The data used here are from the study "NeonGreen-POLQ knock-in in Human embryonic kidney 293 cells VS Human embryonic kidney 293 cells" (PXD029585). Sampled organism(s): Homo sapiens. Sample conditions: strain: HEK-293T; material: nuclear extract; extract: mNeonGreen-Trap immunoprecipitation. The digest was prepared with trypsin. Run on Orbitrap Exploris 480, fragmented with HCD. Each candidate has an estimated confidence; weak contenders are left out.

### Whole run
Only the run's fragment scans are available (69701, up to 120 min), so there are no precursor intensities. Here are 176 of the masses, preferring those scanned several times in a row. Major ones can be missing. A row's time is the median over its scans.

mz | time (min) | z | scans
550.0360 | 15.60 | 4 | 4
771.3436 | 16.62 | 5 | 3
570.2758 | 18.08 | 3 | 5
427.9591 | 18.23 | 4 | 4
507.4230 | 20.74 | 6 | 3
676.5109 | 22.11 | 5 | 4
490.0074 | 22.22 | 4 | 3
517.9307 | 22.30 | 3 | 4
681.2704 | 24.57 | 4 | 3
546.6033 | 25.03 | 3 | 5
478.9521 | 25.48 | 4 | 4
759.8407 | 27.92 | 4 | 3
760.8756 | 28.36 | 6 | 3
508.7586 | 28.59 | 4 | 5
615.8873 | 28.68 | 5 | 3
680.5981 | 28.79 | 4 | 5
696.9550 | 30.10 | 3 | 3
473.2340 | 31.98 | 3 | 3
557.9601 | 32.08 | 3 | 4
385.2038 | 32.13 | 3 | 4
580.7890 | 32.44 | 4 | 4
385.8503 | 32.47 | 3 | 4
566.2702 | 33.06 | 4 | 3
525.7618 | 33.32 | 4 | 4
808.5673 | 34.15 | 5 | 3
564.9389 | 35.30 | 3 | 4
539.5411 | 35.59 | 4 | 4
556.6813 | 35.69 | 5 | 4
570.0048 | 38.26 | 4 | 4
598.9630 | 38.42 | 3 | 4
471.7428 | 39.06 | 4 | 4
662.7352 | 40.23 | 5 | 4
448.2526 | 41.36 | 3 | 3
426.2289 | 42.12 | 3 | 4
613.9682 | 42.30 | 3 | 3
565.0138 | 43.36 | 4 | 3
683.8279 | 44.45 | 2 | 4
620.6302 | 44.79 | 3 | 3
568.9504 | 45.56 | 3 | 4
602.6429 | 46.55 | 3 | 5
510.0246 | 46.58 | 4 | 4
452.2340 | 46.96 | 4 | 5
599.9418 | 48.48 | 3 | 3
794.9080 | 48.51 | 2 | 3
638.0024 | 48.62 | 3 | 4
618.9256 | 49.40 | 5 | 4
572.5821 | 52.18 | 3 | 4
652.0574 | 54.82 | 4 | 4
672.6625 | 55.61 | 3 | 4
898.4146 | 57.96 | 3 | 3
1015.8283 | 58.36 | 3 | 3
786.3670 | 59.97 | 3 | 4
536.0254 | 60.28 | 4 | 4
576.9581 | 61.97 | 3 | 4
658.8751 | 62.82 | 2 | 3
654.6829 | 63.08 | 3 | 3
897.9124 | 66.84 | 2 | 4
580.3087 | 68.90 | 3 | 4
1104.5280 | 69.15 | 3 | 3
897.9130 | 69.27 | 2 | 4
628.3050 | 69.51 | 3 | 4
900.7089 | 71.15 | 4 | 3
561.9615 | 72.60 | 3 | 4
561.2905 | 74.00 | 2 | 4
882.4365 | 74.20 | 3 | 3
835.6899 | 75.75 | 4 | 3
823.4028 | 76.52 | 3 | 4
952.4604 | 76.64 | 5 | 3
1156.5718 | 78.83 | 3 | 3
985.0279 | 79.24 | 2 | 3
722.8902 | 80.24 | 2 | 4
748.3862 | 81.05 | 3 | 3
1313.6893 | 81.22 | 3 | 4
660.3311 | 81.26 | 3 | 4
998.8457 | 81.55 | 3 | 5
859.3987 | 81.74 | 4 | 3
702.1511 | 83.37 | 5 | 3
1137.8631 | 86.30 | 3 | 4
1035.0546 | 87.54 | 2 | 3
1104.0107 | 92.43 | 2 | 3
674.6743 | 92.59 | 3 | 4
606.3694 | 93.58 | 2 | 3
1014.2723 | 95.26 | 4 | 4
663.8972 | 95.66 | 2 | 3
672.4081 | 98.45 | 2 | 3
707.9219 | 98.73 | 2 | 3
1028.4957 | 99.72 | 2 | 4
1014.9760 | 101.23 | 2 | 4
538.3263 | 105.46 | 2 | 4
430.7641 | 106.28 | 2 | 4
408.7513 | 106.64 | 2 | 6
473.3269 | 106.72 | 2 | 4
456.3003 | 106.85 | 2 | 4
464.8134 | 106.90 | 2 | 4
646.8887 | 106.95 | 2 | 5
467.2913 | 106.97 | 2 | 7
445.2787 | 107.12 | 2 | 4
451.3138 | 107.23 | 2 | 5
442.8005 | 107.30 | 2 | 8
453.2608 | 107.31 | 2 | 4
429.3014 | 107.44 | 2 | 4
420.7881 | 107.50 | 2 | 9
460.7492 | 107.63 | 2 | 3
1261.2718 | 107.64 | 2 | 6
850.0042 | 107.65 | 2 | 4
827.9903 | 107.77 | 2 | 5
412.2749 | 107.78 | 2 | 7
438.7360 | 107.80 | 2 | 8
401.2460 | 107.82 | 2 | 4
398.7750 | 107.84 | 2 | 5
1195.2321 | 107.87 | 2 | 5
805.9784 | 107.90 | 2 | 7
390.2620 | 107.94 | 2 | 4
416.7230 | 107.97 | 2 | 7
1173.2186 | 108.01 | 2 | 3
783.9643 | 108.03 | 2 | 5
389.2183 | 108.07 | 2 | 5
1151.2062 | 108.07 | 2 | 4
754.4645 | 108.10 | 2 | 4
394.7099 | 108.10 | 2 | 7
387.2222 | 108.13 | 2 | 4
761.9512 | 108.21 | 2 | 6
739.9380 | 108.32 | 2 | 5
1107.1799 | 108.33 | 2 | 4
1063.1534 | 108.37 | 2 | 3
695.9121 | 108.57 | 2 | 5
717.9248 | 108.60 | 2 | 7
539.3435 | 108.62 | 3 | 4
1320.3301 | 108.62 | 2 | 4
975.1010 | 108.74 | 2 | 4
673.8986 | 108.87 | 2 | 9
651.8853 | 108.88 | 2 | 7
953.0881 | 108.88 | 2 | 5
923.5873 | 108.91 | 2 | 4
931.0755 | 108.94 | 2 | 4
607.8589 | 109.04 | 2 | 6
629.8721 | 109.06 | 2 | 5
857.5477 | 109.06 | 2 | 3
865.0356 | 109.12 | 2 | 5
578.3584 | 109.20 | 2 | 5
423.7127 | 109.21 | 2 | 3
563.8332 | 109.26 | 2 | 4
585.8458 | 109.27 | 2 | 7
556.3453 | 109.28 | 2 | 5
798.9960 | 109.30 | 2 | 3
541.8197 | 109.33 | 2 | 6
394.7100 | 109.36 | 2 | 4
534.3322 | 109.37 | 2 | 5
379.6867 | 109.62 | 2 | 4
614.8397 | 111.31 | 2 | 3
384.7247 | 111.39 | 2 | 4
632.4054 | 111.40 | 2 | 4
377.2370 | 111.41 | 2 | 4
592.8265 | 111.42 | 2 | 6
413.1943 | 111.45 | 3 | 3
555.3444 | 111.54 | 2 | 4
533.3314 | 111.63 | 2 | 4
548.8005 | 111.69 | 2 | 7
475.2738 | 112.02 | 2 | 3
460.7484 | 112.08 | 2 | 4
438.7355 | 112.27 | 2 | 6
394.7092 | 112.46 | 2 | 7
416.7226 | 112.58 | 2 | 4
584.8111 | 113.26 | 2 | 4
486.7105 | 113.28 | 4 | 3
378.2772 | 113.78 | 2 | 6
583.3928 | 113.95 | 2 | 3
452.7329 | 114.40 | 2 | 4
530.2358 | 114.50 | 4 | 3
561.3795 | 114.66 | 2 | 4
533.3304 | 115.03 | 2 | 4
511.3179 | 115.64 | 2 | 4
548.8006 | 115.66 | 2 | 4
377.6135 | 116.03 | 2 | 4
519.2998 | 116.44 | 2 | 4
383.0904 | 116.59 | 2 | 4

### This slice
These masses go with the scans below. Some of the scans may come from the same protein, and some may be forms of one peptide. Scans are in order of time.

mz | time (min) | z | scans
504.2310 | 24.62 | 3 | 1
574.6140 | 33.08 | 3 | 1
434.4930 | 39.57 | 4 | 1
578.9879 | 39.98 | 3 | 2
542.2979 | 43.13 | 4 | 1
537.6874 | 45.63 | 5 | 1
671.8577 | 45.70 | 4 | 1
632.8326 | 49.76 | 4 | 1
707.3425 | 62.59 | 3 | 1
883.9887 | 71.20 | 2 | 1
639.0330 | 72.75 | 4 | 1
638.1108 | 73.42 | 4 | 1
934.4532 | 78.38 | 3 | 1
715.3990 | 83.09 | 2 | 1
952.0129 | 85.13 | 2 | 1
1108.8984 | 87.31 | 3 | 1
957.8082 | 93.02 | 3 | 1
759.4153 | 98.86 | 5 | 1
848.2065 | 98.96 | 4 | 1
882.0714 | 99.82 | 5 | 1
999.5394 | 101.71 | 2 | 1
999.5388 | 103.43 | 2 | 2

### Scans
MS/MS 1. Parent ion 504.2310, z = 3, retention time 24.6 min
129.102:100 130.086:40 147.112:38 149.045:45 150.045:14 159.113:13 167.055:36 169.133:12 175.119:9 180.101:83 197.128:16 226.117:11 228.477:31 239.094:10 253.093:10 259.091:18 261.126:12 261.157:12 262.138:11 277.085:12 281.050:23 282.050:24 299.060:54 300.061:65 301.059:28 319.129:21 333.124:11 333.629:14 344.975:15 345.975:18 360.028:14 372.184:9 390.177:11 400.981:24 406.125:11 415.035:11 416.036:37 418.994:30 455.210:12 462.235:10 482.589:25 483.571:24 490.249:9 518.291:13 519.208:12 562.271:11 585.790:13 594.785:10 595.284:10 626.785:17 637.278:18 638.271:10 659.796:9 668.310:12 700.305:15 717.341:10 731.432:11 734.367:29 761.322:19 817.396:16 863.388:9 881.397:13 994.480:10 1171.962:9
Interpreted peaks: no assignments
Likeliest peptide: not identified

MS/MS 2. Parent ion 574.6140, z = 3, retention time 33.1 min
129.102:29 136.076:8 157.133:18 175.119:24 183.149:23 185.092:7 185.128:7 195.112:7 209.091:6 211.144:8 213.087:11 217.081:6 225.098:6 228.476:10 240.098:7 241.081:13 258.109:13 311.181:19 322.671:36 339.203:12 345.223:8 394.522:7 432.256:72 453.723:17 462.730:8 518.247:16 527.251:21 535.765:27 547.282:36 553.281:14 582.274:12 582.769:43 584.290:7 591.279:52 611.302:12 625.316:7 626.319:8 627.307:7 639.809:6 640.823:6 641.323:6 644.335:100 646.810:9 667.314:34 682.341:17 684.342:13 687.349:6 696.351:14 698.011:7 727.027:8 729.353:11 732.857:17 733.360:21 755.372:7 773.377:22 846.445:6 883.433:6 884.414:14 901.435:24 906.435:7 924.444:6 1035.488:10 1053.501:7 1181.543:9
Interpreted peaks:
  175.119 y1
  553.281 p-64^3+
  729.353 b6
  733.360 y5
  846.445 y6
Likeliest peptide: RVQSEEM(+15.99)LEDKWR
Est. probability: 0.90
Probable co-eluting peptide: GPRPSGDKEEQPLQEPDSGLR, 4+, precursor 573.79. Ions: b3 311.181, y3 345.223, y4 432.256, y5 547.282, y6 644.335, b7 667.314, y7 773.377, y8 901.435, b10 1053.501

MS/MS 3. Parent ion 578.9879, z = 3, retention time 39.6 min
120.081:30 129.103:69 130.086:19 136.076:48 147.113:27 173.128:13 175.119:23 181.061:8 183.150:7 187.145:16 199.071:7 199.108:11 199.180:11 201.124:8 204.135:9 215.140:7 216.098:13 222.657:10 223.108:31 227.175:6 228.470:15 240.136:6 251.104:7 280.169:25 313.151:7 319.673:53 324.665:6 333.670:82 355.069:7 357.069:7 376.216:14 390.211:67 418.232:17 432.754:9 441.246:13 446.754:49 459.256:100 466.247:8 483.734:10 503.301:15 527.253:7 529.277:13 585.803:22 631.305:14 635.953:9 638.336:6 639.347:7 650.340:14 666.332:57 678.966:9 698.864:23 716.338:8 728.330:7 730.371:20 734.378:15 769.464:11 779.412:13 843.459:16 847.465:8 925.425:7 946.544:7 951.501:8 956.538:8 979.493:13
Interpreted peaks:
  120.081 b2-17^2+
  129.103 y1-18
  130.086 y1-17
  147.113 y1
  199.180 internal LL-28
  204.135 y2
  216.098 internal GTG
  227.175 internal LL
  313.151 internal PGTG
  324.665 b6-18^2+
  333.670 b6^2+
  390.211 b7^2+
  441.246 y5-18
  446.754 b8^2+
  459.256 y5
  503.301 b9^2+
  529.277 b5
  631.305 y7
  638.336 a6
  666.332 b6
  730.371 y8
  779.412 b7
  843.459 y9
  956.538 y10
Likeliest peptide: VRGESHLLLVGDPGTGK
Est. probability: 0.99

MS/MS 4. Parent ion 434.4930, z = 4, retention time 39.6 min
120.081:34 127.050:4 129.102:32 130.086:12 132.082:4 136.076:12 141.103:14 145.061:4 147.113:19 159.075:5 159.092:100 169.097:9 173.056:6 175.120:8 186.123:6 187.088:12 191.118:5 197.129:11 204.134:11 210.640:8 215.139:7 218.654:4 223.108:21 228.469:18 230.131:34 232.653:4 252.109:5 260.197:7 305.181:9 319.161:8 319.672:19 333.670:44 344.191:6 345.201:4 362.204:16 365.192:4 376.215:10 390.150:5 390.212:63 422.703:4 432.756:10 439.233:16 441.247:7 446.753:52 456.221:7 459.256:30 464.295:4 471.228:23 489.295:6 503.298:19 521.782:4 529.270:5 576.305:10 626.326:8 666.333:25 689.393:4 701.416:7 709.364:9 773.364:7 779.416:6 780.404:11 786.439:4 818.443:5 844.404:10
The same neutral mass as scan 3, in a different charge state and at about the same time. The peaks in common include scan 3's b6^2+, b7, b7^2+, b8^2+, b9^2+, y1, y2 and y5.
Interpreted peaks:
  120.081 b2-17^2+
  129.102 y1-18
  130.086 y1-17
  147.113 y1
  159.075 internal GT
  186.123 y2-18
  204.134 y2
  230.131 y5^2+
  305.181 y3
  333.670 b6^2+
  344.191 y4-18
  362.204 y4
  390.212 b7^2+
  441.247 y5-18
  446.753 b8^2+
  459.256 y5
  503.298 b9^2+
  529.270 b5
  666.333 b6
  779.416 b7
  818.443 y16^2+
Likeliest peptide: VRGESHLLLVGDPGTGK
Est. probability: 0.99
Probable co-eluting peptide: DGWPAM(+15.99)GIHGDK, 3+, precursor 433.86. Ions: b2 173.056, y3 319.161, y4 456.221, y6 626.326, y7 773.364

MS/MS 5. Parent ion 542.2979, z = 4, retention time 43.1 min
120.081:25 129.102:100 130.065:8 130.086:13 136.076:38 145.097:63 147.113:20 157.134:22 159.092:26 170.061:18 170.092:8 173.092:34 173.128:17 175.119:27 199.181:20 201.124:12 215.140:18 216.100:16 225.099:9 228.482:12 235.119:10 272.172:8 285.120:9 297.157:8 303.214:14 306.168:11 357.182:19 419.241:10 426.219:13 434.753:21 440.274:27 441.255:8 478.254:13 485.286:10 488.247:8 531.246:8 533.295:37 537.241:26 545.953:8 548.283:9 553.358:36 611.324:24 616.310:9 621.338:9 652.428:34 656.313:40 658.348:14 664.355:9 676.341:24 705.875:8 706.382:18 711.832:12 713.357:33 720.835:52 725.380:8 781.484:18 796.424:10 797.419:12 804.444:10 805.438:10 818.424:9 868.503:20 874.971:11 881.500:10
Interpreted peaks:
  136.076 Y immonium
  175.119 y1
  297.157 y5-18^2+
  306.168 y5^2+
  441.255 b8-18^2+
  611.324 y5
  881.500 b8-18
Likeliest peptide: KLLISDTQHYGVTVPHTTR
Est. probability: 0.60

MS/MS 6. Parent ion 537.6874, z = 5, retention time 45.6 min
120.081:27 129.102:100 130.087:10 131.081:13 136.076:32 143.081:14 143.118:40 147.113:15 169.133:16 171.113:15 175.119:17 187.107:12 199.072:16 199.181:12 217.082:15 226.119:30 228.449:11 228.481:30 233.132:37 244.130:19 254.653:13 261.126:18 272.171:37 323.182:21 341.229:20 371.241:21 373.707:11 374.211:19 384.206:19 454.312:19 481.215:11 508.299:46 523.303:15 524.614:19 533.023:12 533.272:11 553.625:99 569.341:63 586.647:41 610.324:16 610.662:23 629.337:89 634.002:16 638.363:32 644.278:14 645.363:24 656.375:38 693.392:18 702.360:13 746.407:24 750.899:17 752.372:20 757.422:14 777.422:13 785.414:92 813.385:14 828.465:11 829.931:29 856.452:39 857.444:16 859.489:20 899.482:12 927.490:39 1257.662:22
Interpreted peaks:
  143.081 internal AA
  143.118 internal AV-28
  171.113 internal AV
  175.119 y1
  187.107 internal VS
  199.072 internal SE-18
  217.082 internal SE
  244.130 internal DK
  254.653 y4^2+
  272.171 y2
  323.182 y5^2+
  341.229 b3
  371.241 y3
  373.707 y6^2+
  384.206 b7-18^2+
  454.312 b4
  508.299 y4
  523.303 y9^2+
  524.614 y14^3+
  553.625 y15^3+
  569.341 b5
  586.647 y16^3+
  610.324 y17^3+
  610.662 y17^3+ isotope
  629.337 y11^2+
  634.002 y18^3+
  638.363 b6-18
  645.363 y5
  656.375 b6
  693.392 y12^2+
  746.407 y6
  750.899 y13^2+
  757.422 a7
  777.422 y14-18^2+
  785.414 b7
  829.931 y15^2+
  856.452 b8
  859.489 y7
  927.490 b9
  1257.662 y11
Likeliest peptide: RLALDSEAAVSADKPDSVLTHHVPR
Est. probability: 0.99

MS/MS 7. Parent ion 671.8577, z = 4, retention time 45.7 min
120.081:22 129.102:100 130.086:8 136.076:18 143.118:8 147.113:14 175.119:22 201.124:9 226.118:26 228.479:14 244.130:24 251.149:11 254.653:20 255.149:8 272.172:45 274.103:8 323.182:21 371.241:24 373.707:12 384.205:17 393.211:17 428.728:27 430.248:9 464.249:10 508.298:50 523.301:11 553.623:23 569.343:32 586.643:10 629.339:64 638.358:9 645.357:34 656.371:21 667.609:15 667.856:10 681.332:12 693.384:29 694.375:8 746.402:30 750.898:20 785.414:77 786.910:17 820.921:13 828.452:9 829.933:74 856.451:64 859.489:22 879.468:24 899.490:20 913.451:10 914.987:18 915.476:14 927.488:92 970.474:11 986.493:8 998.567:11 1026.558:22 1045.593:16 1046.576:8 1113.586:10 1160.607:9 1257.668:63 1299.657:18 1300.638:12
The same neutral mass as scan 6, in a different charge state and at about the same time. Shared peaks include scan 6's y9^2+, y11, y11^2+, y12^2+, y13^2+, y15^2+, y15^3+ and y16^3+.
Interpreted peaks:
  175.119 y1
  244.130 internal DK
  254.653 y4^2+
  255.149 y2-17
  272.172 y2
  274.103 internal SAD
  323.182 y5^2+
  371.241 y3
  373.707 y6^2+
  384.205 b7-18^2+
  393.211 b7^2+
  428.728 b8^2+
  430.248 y7^2+
  464.249 b9^2+
  508.298 y4
  523.301 y9^2+
  553.623 y15^3+
  569.343 b5
  586.643 y16^3+
  629.339 y11^2+
  638.358 b6-18
  645.357 y5
  656.371 b6
  667.609 p-17^4+
  667.856 p-17^4+ isotope
  693.384 y12^2+
  746.402 y6
  750.898 y13^2+
  785.414 b7
  820.921 y15-18^2+
  828.452 a8
  829.933 y15^2+
  856.451 b8
  859.489 y7
  879.468 y16^2+
  899.490 a9
  914.987 y17^2+
  927.488 b9
  998.567 a10
  1026.558 b10
  1045.593 y9
  1113.586 b11
  1160.607 y10
  1257.668 y11
  1299.657 b13
Likeliest peptide: RLALDSEAAVSADKPDSVLTHHVPR
Est. probability: 0.99

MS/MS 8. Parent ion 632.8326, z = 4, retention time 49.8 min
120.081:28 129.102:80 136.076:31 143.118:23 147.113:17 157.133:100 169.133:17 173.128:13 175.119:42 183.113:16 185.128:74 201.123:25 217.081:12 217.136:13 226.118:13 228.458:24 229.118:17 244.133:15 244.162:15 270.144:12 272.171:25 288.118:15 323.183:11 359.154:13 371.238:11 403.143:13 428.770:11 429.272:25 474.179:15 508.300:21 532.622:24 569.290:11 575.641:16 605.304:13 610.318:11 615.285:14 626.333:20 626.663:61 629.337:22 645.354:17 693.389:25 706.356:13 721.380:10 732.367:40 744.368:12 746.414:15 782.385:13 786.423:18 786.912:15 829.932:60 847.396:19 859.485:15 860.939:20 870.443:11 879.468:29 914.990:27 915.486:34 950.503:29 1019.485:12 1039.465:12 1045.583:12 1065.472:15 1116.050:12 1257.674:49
Relative to scan 6, the neutral mass is about 156.10 Da lighter. Shared peaks include scan 6's y5^2+, y6, y7, y11, y11^2+, y12^2+, y15^2+ and y17^3+. Shifted by that mass: that scan's b3 to 185.128 (b2 here).
Interpreted peaks:
  157.133 a2
  175.119 y1
  185.128 b2
  201.123 internal LD-28
  217.081 internal SE
  229.118 internal LD
  272.171 y2
  288.118 internal SEA
  323.183 y5^2+
  359.154 internal SEAA
  371.238 y3
  403.143 internal DSEA
  508.300 y4
  610.318 y17^3+
  629.337 y11^2+
  645.354 y5
  693.389 y12^2+
  744.368 y21^3+
  746.414 y6
  786.423 y14^2+
  829.932 y15^2+
  859.485 y7
  870.443 b9
  879.468 y16^2+
  914.990 y17^2+
  915.486 y17^2+ isotope
  950.503 y18^2+
  1045.583 y9
  1116.050 y21^2+
  1257.674 y11
Likeliest peptide: LALDSEAAVSADKPDSVLTHHVPR
Est. probability: 0.99

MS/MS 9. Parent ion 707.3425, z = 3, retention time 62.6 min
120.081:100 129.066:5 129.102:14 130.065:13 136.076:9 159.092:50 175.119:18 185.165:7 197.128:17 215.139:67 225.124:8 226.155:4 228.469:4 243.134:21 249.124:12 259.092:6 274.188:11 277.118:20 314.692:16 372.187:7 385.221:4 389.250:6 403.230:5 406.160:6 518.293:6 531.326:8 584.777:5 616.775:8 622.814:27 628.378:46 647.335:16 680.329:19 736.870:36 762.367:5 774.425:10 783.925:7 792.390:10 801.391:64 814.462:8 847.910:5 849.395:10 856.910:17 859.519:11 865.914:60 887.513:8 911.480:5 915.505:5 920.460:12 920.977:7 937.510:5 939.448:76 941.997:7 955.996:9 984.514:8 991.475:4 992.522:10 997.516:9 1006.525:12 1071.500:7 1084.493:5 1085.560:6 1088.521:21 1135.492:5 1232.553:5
Interpreted peaks:
  120.081 F immonium
  175.119 y1
  215.139 a2
  225.124 b2-18
  243.134 b2
  249.124 internal FE-28
  259.092 internal EE
  277.118 internal FE
  372.187 b3-18
  385.221 internal LDR
  389.250 y3
  406.160 internal FEE
  518.293 y4
  622.814 y11^2+
  647.335 y5
  680.329 y12^2+
  736.870 y13^2+
  762.367 y6
  792.390 y14-18^2+
  801.391 y14^2+
  849.395 y7
  856.910 y15-18^2+
  865.914 y15^2+
  939.448 y16^2+
  991.475 y9
  1071.500 y10-17
  1088.521 y10
Likeliest peptide: ELFEELDRPAASDEELTR
Est. probability: 0.99
Probable co-eluting peptide: IVDQIRPDRQTLMWSATWPKEVR, 4+, precursor 707.13. Ions: y2 274.188, y3 403.230, y4 531.326, y5 628.378, y6 814.462, y7 915.505, b8 937.510

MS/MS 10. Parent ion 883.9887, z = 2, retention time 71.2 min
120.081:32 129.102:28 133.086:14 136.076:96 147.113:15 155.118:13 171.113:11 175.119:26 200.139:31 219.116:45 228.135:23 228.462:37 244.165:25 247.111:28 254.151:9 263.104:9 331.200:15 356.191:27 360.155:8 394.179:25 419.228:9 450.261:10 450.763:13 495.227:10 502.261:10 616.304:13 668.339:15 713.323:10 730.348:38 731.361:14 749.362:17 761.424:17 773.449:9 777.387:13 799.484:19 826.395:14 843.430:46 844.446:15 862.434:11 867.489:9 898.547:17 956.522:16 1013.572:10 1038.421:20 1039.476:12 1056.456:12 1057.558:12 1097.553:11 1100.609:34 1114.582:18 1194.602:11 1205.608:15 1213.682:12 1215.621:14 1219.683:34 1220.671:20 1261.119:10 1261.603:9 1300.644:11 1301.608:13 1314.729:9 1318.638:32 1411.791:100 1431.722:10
Interpreted peaks:
  175.119 y1
  200.139 a2
  228.135 b2
  356.191 b3
  761.424 y14-18^2+
  799.484 y7
  898.547 y8
  1013.572 y9
  1100.609 y10
  1213.682 y11
  1314.729 y12
  1411.791 y13
Likeliest peptide: NLQPTLSDVGNQVLLR
Est. probability: 0.99

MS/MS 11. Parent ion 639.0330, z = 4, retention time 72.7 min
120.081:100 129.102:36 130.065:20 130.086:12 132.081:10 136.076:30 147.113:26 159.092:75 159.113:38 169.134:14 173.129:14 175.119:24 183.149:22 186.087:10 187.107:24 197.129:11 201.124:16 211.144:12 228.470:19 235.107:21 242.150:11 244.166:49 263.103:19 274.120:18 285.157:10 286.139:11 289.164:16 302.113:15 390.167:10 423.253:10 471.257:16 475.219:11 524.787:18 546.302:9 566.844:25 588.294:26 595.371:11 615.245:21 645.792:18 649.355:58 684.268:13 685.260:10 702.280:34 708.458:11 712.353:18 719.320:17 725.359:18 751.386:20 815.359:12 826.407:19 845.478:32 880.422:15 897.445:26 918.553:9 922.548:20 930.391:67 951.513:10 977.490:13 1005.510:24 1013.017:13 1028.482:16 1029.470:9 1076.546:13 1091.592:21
Interpreted peaks:
  120.081 F immonium
  129.102 y1-18
  130.086 y1-17
  147.113 y1
  159.092 W immonium
  173.129 internal SL-28
  187.107 y3^2+
  201.124 internal SL
  235.107 internal FD-28
  244.166 y2
  263.103 internal FD
  274.120 internal DW-28
  286.139 y5-17^2+
  302.113 internal DW
  588.294 y5
  615.245 b5
  645.792 y11^2+
  684.268 b6-18
  685.260 b6-17
  702.280 b6
  719.320 y12^2+
  725.359 y6
  815.359 b7
  826.407 y7
  880.422 y8-17
  897.445 y8
  930.391 b8
  1028.482 y9
Likeliest peptide: NNRDDSLDWFDFMATHQSEPK
Est. probability: 0.99

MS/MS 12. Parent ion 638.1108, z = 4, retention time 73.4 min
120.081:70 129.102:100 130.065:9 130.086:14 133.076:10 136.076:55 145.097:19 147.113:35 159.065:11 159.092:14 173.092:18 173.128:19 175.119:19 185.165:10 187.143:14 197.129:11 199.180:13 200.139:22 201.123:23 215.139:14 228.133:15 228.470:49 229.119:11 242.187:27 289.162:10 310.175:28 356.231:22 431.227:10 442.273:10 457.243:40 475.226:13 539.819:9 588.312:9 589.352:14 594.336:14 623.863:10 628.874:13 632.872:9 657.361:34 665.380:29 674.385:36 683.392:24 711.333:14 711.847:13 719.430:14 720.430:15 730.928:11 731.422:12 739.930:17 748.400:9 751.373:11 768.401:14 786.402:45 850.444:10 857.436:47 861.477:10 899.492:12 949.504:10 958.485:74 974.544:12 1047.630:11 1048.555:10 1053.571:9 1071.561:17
Interpreted peaks:
  120.081 F immonium
  129.102 y1-18
  130.086 y1-17
  136.076 Y immonium
  145.097 internal TA-28
  147.113 y1
  173.092 internal TA
  173.128 internal SI-28
  187.143 internal TI-28
  197.129 internal TI-18
  200.139 internal KA
  201.123 internal SI
  215.139 internal TI
  242.187 b2
  310.175 y2
  356.231 b3
  457.243 y3
  539.819 b10^2+
  589.352 b11^2+
  623.863 b12-18^2+
  632.872 b12^2+
  657.361 y5
  674.385 b13-18^2+
  683.392 b13^2+
  730.928 b14-18^2+
  731.422 b14-17^2+
  739.930 b14^2+
  768.401 y6-18
  786.402 y6
  857.436 y7
  958.485 y8
  1053.571 y9-18
  1071.561 y9
Likeliest peptide: LKNPIKAPESVSTIITAESIFYK
Est. probability: 0.99

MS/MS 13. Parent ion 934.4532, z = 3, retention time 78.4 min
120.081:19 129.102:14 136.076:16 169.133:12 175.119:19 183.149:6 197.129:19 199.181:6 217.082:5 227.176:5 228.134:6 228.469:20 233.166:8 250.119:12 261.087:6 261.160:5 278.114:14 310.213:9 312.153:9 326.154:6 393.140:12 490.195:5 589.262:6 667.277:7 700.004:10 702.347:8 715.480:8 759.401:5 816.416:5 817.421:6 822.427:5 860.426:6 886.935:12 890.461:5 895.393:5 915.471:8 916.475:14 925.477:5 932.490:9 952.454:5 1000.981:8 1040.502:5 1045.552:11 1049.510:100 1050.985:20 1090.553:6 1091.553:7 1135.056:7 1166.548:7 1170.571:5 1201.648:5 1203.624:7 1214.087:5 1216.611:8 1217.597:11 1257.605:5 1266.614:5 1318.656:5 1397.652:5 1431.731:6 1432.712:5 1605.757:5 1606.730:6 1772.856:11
Interpreted peaks:
  136.076 Y immonium
  169.133 internal PV-28
  175.119 y1
  197.129 internal PV
  199.181 internal II-28
  227.176 internal II
  250.119 a2
  261.087 b2-17
  278.114 b2
  310.213 internal PVL
  312.153 internal DPV
  326.154 internal PPM
  393.140 b3
  490.195 b4
  589.262 b5
  667.277 internal PPMPED
  702.347 b6
  715.480 y6
  886.935 y15^2+
  952.454 y16^2+
  1000.981 y17^2+
  1040.502 y18-18^2+
  1049.510 y18^2+
  1203.624 y10
  1318.656 y11
  1431.731 y12
  1772.856 y15
Likeliest peptide: NYDPVLPPMPEDIDDEEDSVKIIR via the M+2 peak
Est. probability: 0.99

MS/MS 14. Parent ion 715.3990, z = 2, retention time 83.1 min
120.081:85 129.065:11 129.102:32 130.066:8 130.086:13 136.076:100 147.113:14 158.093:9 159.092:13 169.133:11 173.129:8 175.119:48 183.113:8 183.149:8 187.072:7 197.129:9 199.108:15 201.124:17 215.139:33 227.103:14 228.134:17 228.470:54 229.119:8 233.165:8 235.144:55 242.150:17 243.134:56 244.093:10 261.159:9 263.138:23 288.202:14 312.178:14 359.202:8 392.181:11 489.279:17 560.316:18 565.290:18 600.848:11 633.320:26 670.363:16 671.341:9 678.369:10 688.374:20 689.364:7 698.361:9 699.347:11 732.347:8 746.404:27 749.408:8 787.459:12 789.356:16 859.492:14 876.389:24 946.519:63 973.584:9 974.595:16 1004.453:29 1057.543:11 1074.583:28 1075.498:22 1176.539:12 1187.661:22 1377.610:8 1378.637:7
Interpreted peaks:
  158.093 y1-17
  175.119 y1
  215.139 a2
  243.134 b2
  288.202 y2
  633.320 y5
  746.404 y6
  859.492 y7
  946.519 y8
  1057.543 y9-17
  1074.583 y9
  1187.661 y10
Likeliest peptide: LELQSLLSEELR
Est. probability: 0.99

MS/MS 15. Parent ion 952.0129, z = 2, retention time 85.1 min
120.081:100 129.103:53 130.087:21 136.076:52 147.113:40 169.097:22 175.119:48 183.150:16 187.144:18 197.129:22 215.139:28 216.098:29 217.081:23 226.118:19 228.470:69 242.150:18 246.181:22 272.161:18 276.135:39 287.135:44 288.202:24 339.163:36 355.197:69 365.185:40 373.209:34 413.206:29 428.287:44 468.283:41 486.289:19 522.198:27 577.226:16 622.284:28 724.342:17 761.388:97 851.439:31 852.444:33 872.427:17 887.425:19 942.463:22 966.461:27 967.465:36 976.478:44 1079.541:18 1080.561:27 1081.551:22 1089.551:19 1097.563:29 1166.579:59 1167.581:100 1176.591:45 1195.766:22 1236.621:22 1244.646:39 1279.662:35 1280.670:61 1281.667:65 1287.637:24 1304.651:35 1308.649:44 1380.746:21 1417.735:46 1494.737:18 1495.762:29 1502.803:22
Interpreted peaks:
  129.103 y1-18
  130.087 y1-17
  147.113 y1
  272.161 b3
  355.197 b4-18
  365.185 y3
  373.209 b4
  468.283 b5-18
  486.289 b5
  761.388 y7
  872.427 y8-17
  976.478 y9
  1089.551 y10
  1176.591 y11
  1287.637 y12-17
  1304.651 y12
  1417.735 y13
Likeliest peptide: SALTILQSLSQPEAVSMK
Est. probability: 0.99

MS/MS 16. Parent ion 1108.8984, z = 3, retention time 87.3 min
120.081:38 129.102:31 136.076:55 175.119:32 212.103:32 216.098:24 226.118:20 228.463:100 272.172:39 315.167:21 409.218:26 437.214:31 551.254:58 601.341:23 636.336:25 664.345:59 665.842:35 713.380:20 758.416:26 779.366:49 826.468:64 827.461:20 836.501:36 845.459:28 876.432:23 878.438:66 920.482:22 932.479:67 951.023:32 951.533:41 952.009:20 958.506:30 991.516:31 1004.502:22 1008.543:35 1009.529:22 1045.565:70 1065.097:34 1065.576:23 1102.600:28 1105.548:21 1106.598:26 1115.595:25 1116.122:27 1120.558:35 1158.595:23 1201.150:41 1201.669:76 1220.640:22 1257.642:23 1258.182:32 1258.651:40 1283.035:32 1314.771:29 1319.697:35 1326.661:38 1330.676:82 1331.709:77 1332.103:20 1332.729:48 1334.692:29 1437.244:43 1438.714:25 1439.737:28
Interpreted peaks:
  120.081 F immonium
  129.102 y1-18
  315.167 a3
  665.842 y12^2+
  713.380 b6
  826.468 b7
  920.482 y8
  1105.548 y10
  1330.676 y12
Likeliest peptide: VENKELIPMQQILEEAEPQGQLQEAFQGK
Est. probability: 0.60

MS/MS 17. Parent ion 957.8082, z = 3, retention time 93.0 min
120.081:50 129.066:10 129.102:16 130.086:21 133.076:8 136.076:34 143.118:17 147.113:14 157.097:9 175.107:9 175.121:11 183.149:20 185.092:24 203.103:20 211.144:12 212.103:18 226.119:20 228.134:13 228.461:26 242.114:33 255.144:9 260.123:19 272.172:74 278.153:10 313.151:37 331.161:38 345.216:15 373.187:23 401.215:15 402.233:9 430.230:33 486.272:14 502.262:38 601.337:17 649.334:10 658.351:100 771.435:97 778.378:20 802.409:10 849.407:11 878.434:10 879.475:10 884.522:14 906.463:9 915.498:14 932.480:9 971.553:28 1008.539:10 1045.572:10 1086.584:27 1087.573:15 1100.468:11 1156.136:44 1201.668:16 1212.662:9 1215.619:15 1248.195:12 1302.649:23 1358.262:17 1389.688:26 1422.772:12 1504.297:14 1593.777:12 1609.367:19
Interpreted peaks:
  120.081 F immonium
  129.066 internal AG
  129.102 internal GV-28
  136.076 Y immonium
  157.097 internal GV
  175.107 a2
  175.121 y1
  185.092 b2-18
  203.103 b2
  226.119 internal PQ
  228.134 internal QV
  255.144 y2-17
  272.172 y2
  313.151 b3-18
  331.161 b3
  373.187 internal PQF
  401.215 y3
  402.233 a4
  430.230 b4
  486.272 internal PQFL
  502.262 y4
  601.337 y5
  649.334 internal PQFLY
  658.351 y6
  771.435 y7
  778.378 internal PQFLYE
  802.409 b7
  884.522 y8
  915.498 b8
  971.553 y9
  1086.584 y10
  1215.619 y11
  1302.649 y12
  1389.688 y13
  1593.777 y15
Likeliest peptide: TTQVPQFLYEAGFSSEDSIIGVTEPR
Est. probability: 0.99

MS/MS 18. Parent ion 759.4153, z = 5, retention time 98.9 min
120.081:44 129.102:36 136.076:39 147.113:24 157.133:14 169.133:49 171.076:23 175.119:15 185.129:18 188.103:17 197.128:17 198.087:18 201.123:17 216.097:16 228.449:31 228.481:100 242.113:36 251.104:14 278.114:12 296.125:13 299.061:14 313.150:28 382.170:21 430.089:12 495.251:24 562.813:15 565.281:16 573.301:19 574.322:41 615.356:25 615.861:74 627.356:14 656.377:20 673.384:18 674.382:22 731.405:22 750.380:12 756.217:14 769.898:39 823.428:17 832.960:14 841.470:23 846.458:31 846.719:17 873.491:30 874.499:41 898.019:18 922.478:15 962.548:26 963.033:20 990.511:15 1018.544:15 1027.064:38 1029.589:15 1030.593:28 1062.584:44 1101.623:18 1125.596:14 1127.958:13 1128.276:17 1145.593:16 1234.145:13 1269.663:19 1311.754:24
Interpreted peaks:
  129.102 y1-18
  147.113 y1
  188.103 a2
  198.087 b2-18
  216.097 b2
  296.125 b3-17
  313.150 b3
  562.813 b12-18^2+
  656.377 y11^2+
  769.898 b16-18^2+
  832.960 y14-17^2+
  841.470 y14^2+
  898.019 y15^2+
  962.548 y16^2+
  1018.544 y17-17^2+
  1027.064 y17^2+
  1062.584 y18^2+
  1101.623 y9
  1125.596 b12-17
  1127.958 y31^3+
  1234.145 y21^2+
  1269.663 y22^2+
  1311.754 y11
Likeliest peptide: QSPVPILHGAAALADDLAEELQNKPLNSEIRELLK
Est. probability: 0.90

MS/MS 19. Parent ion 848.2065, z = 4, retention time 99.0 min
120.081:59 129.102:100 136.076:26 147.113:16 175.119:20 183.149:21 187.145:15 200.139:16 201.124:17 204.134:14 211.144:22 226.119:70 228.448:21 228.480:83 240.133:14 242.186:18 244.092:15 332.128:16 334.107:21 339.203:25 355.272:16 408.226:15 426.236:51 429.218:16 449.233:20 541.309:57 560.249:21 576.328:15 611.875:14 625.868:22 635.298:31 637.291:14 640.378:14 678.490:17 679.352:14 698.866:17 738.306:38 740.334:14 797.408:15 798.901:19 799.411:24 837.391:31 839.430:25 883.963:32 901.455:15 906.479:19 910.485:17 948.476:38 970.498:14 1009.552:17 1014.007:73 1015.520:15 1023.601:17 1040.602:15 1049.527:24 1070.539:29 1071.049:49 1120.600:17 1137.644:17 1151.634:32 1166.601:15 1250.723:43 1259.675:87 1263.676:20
Interpreted peaks:
  129.102 y1-18
  147.113 y1
  204.134 y2
  242.186 b2
  332.128 internal MEA
  355.272 b3
  449.233 y5
  576.328 b10^2+
  625.868 b11^2+
  635.298 y7
  678.490 b6
  698.866 y14^2+
  738.306 y8
  798.901 y16^2+
  839.430 y17-18^2+
  883.963 y18^2+
  948.476 y19^2+
  1014.007 y20^2+
  1023.601 b9
  1049.527 y11
  1070.539 y21^2+
  1071.049 y21^2+ isotope
  1250.723 b11
  1259.675 y13
Likeliest peptide: LKLPILSEEQVIMEAVAEHPIVIVCGETGSGK
Est. probability: 0.99

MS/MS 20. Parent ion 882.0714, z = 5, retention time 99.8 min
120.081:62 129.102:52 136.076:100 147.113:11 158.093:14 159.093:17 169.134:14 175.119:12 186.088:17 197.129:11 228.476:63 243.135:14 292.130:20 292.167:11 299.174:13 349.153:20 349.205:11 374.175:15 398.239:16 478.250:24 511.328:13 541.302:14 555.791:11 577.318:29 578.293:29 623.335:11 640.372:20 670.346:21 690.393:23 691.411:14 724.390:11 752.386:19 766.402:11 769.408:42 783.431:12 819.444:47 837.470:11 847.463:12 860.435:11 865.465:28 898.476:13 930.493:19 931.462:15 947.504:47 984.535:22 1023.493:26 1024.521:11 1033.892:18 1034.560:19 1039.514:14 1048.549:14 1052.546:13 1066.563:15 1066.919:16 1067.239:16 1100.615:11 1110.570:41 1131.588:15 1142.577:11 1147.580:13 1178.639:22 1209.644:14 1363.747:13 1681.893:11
Interpreted peaks:
  120.081 F immonium
  129.102 y1-18
  136.076 Y immonium
  147.113 y1
  158.093 a2
  169.134 internal PV-28
  186.088 b2
  197.129 internal PV
  243.135 internal EL
  292.130 internal YQ
  292.167 internal YK
  349.153 b3
  349.205 y3
  478.250 y4
  555.791 y9^2+
  577.318 y5
  578.293 b5
  690.393 y6
  819.444 y7
  930.493 y8-17
  947.504 y8
  984.535 b26^3+
  1039.514 b19-17^2+
  1066.563 b28^3+
  1110.570 y9
  1131.588 b10
  1209.644 y10
  1681.893 y14
Likeliest peptide: NAYKTPLLDDPVFIHPSSVLFKELPEFVVYQEIVETTK
Est. probability: 0.90

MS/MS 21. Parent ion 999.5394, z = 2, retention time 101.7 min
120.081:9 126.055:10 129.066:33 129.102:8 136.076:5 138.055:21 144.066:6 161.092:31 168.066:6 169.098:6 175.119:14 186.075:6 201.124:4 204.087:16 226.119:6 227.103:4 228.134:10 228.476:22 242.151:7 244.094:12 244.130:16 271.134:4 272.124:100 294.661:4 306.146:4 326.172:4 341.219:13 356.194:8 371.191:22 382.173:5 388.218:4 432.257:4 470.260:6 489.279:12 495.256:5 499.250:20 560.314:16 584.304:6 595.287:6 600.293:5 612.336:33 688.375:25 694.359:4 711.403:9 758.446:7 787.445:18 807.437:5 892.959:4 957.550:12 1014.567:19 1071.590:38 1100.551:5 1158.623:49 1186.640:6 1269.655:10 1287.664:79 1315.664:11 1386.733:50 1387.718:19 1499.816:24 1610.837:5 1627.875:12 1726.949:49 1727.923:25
Interpreted peaks:
  129.102 y1-18
  242.151 internal VAA
  341.219 internal QLV
  371.191 b3
  470.260 b4
  612.336 b6
  711.403 b7
  1158.623 y10
  1269.655 y11-18
  1287.664 y11
  1386.733 y12
  1610.837 y15-17
  1627.875 y15
Likeliest peptide: EQLVAAVEVTEQETKVPK
Est. probability: 0.90

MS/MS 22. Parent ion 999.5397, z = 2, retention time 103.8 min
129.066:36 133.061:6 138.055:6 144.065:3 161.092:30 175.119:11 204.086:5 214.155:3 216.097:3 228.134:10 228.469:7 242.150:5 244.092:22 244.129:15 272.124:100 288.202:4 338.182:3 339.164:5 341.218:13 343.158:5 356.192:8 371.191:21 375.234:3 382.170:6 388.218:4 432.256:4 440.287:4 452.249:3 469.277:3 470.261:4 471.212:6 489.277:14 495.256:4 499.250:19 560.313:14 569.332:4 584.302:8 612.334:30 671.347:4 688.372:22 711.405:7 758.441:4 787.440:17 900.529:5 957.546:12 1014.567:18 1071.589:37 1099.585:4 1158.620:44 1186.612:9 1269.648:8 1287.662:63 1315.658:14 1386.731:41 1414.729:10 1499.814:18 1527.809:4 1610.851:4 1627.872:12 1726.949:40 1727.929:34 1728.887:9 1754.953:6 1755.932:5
Interpreted peaks:
  242.150 internal VAA
  341.218 internal QLV
  371.191 b3
  452.249 b4-18
  470.261 b4
  612.334 b6
  711.405 b7
  1158.620 y10
  1269.648 y11-18
  1287.662 y11
  1386.731 y12
  1610.851 y15-17
  1627.872 y15
Likeliest peptide: EQLVAAVEVTEQETKVPK
Est. probability: 0.45

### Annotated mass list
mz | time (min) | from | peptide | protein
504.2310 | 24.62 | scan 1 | unassigned | -
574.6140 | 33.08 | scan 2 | RVQSEEM(+15.99)LEDKWR | DHX37
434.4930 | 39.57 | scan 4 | VRGESHLLLVGDPGTGK | MCM9
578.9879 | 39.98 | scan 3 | VRGESHLLLVGDPGTGK | MCM9
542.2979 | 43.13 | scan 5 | KLLISDTQHYGVTVPHTTR (uncertain) | MPP7, if the peptide is right
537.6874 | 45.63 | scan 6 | RLALDSEAAVSADKPDSVLTHHVPR | MCM9
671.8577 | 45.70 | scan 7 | RLALDSEAAVSADKPDSVLTHHVPR | MCM9
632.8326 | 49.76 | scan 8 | LALDSEAAVSADKPDSVLTHHVPR | MCM9
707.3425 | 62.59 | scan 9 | ELFEELDRPAASDEELTR | DHX37
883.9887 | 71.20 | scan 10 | NLQPTLSDVGNQVLLR | MCM9
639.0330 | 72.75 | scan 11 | NNRDDSLDWFDFMATHQSEPK | MCM9
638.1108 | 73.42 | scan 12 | LKNPIKAPESVSTIITAESIFYK | GATAD1
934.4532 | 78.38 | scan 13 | NYDPVLPPMPEDIDDEEDSVKIIR via the M+2 peak | MPP7
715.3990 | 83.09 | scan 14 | LELQSLLSEELR | MCM9
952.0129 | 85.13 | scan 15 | SALTILQSLSQPEAVSMK | MCM9
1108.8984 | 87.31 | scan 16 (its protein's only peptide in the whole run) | VENKELIPMQQILEEAEPQGQLQEAFQGK (uncertain) | ZNF394, if the peptide is right (rests on one peptide)
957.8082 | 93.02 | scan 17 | TTQVPQFLYEAGFSSEDSIIGVTEPR | DHX37
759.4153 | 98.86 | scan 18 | QSPVPILHGAAALADDLAEELQNKPLNSEIRELLK | MPP7
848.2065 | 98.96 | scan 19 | LKLPILSEEQVIMEAVAEHPIVIVCGETGSGK | DHX37
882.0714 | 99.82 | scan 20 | NAYKTPLLDDPVFIHPSSVLFKELPEFVVYQEIVETTK | DHX37
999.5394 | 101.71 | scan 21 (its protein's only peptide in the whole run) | EQLVAAVEVTEQETKVPK | OBSCN (rests on one peptide)
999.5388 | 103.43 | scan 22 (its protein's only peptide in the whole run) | EQLVAAVEVTEQETKVPK (only a guess) | OBSCN, if the peptide is right (rests on one peptide)

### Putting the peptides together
- Scans 2, 9, 17, 19 and 20: 5 peptides of Probable ATP-dependent RNA helicase DHX37 (DHX37, Q8IY37). These scans cover residues 250-307, 811-828 and 940-990 of its 1157 residues.
- Scans 3, 4, 6, 7, 8, 10, 11, 14 and 15: 7 peptides of DNA helicase MCM9 (MCM9, Q9NXL9). These scans cover residues 76-93, 342-358, 533-548, 639-650, 736-756 and 822-846 of its 1143 residues.
- Scans 13 and 18: 2 peptides of MAGUK p55 subfamily member 7 (MPP7, Q5T2T1). These scans cover residues 63-97 and 118-141 of its 576 residues. Scan 5 may belong here too.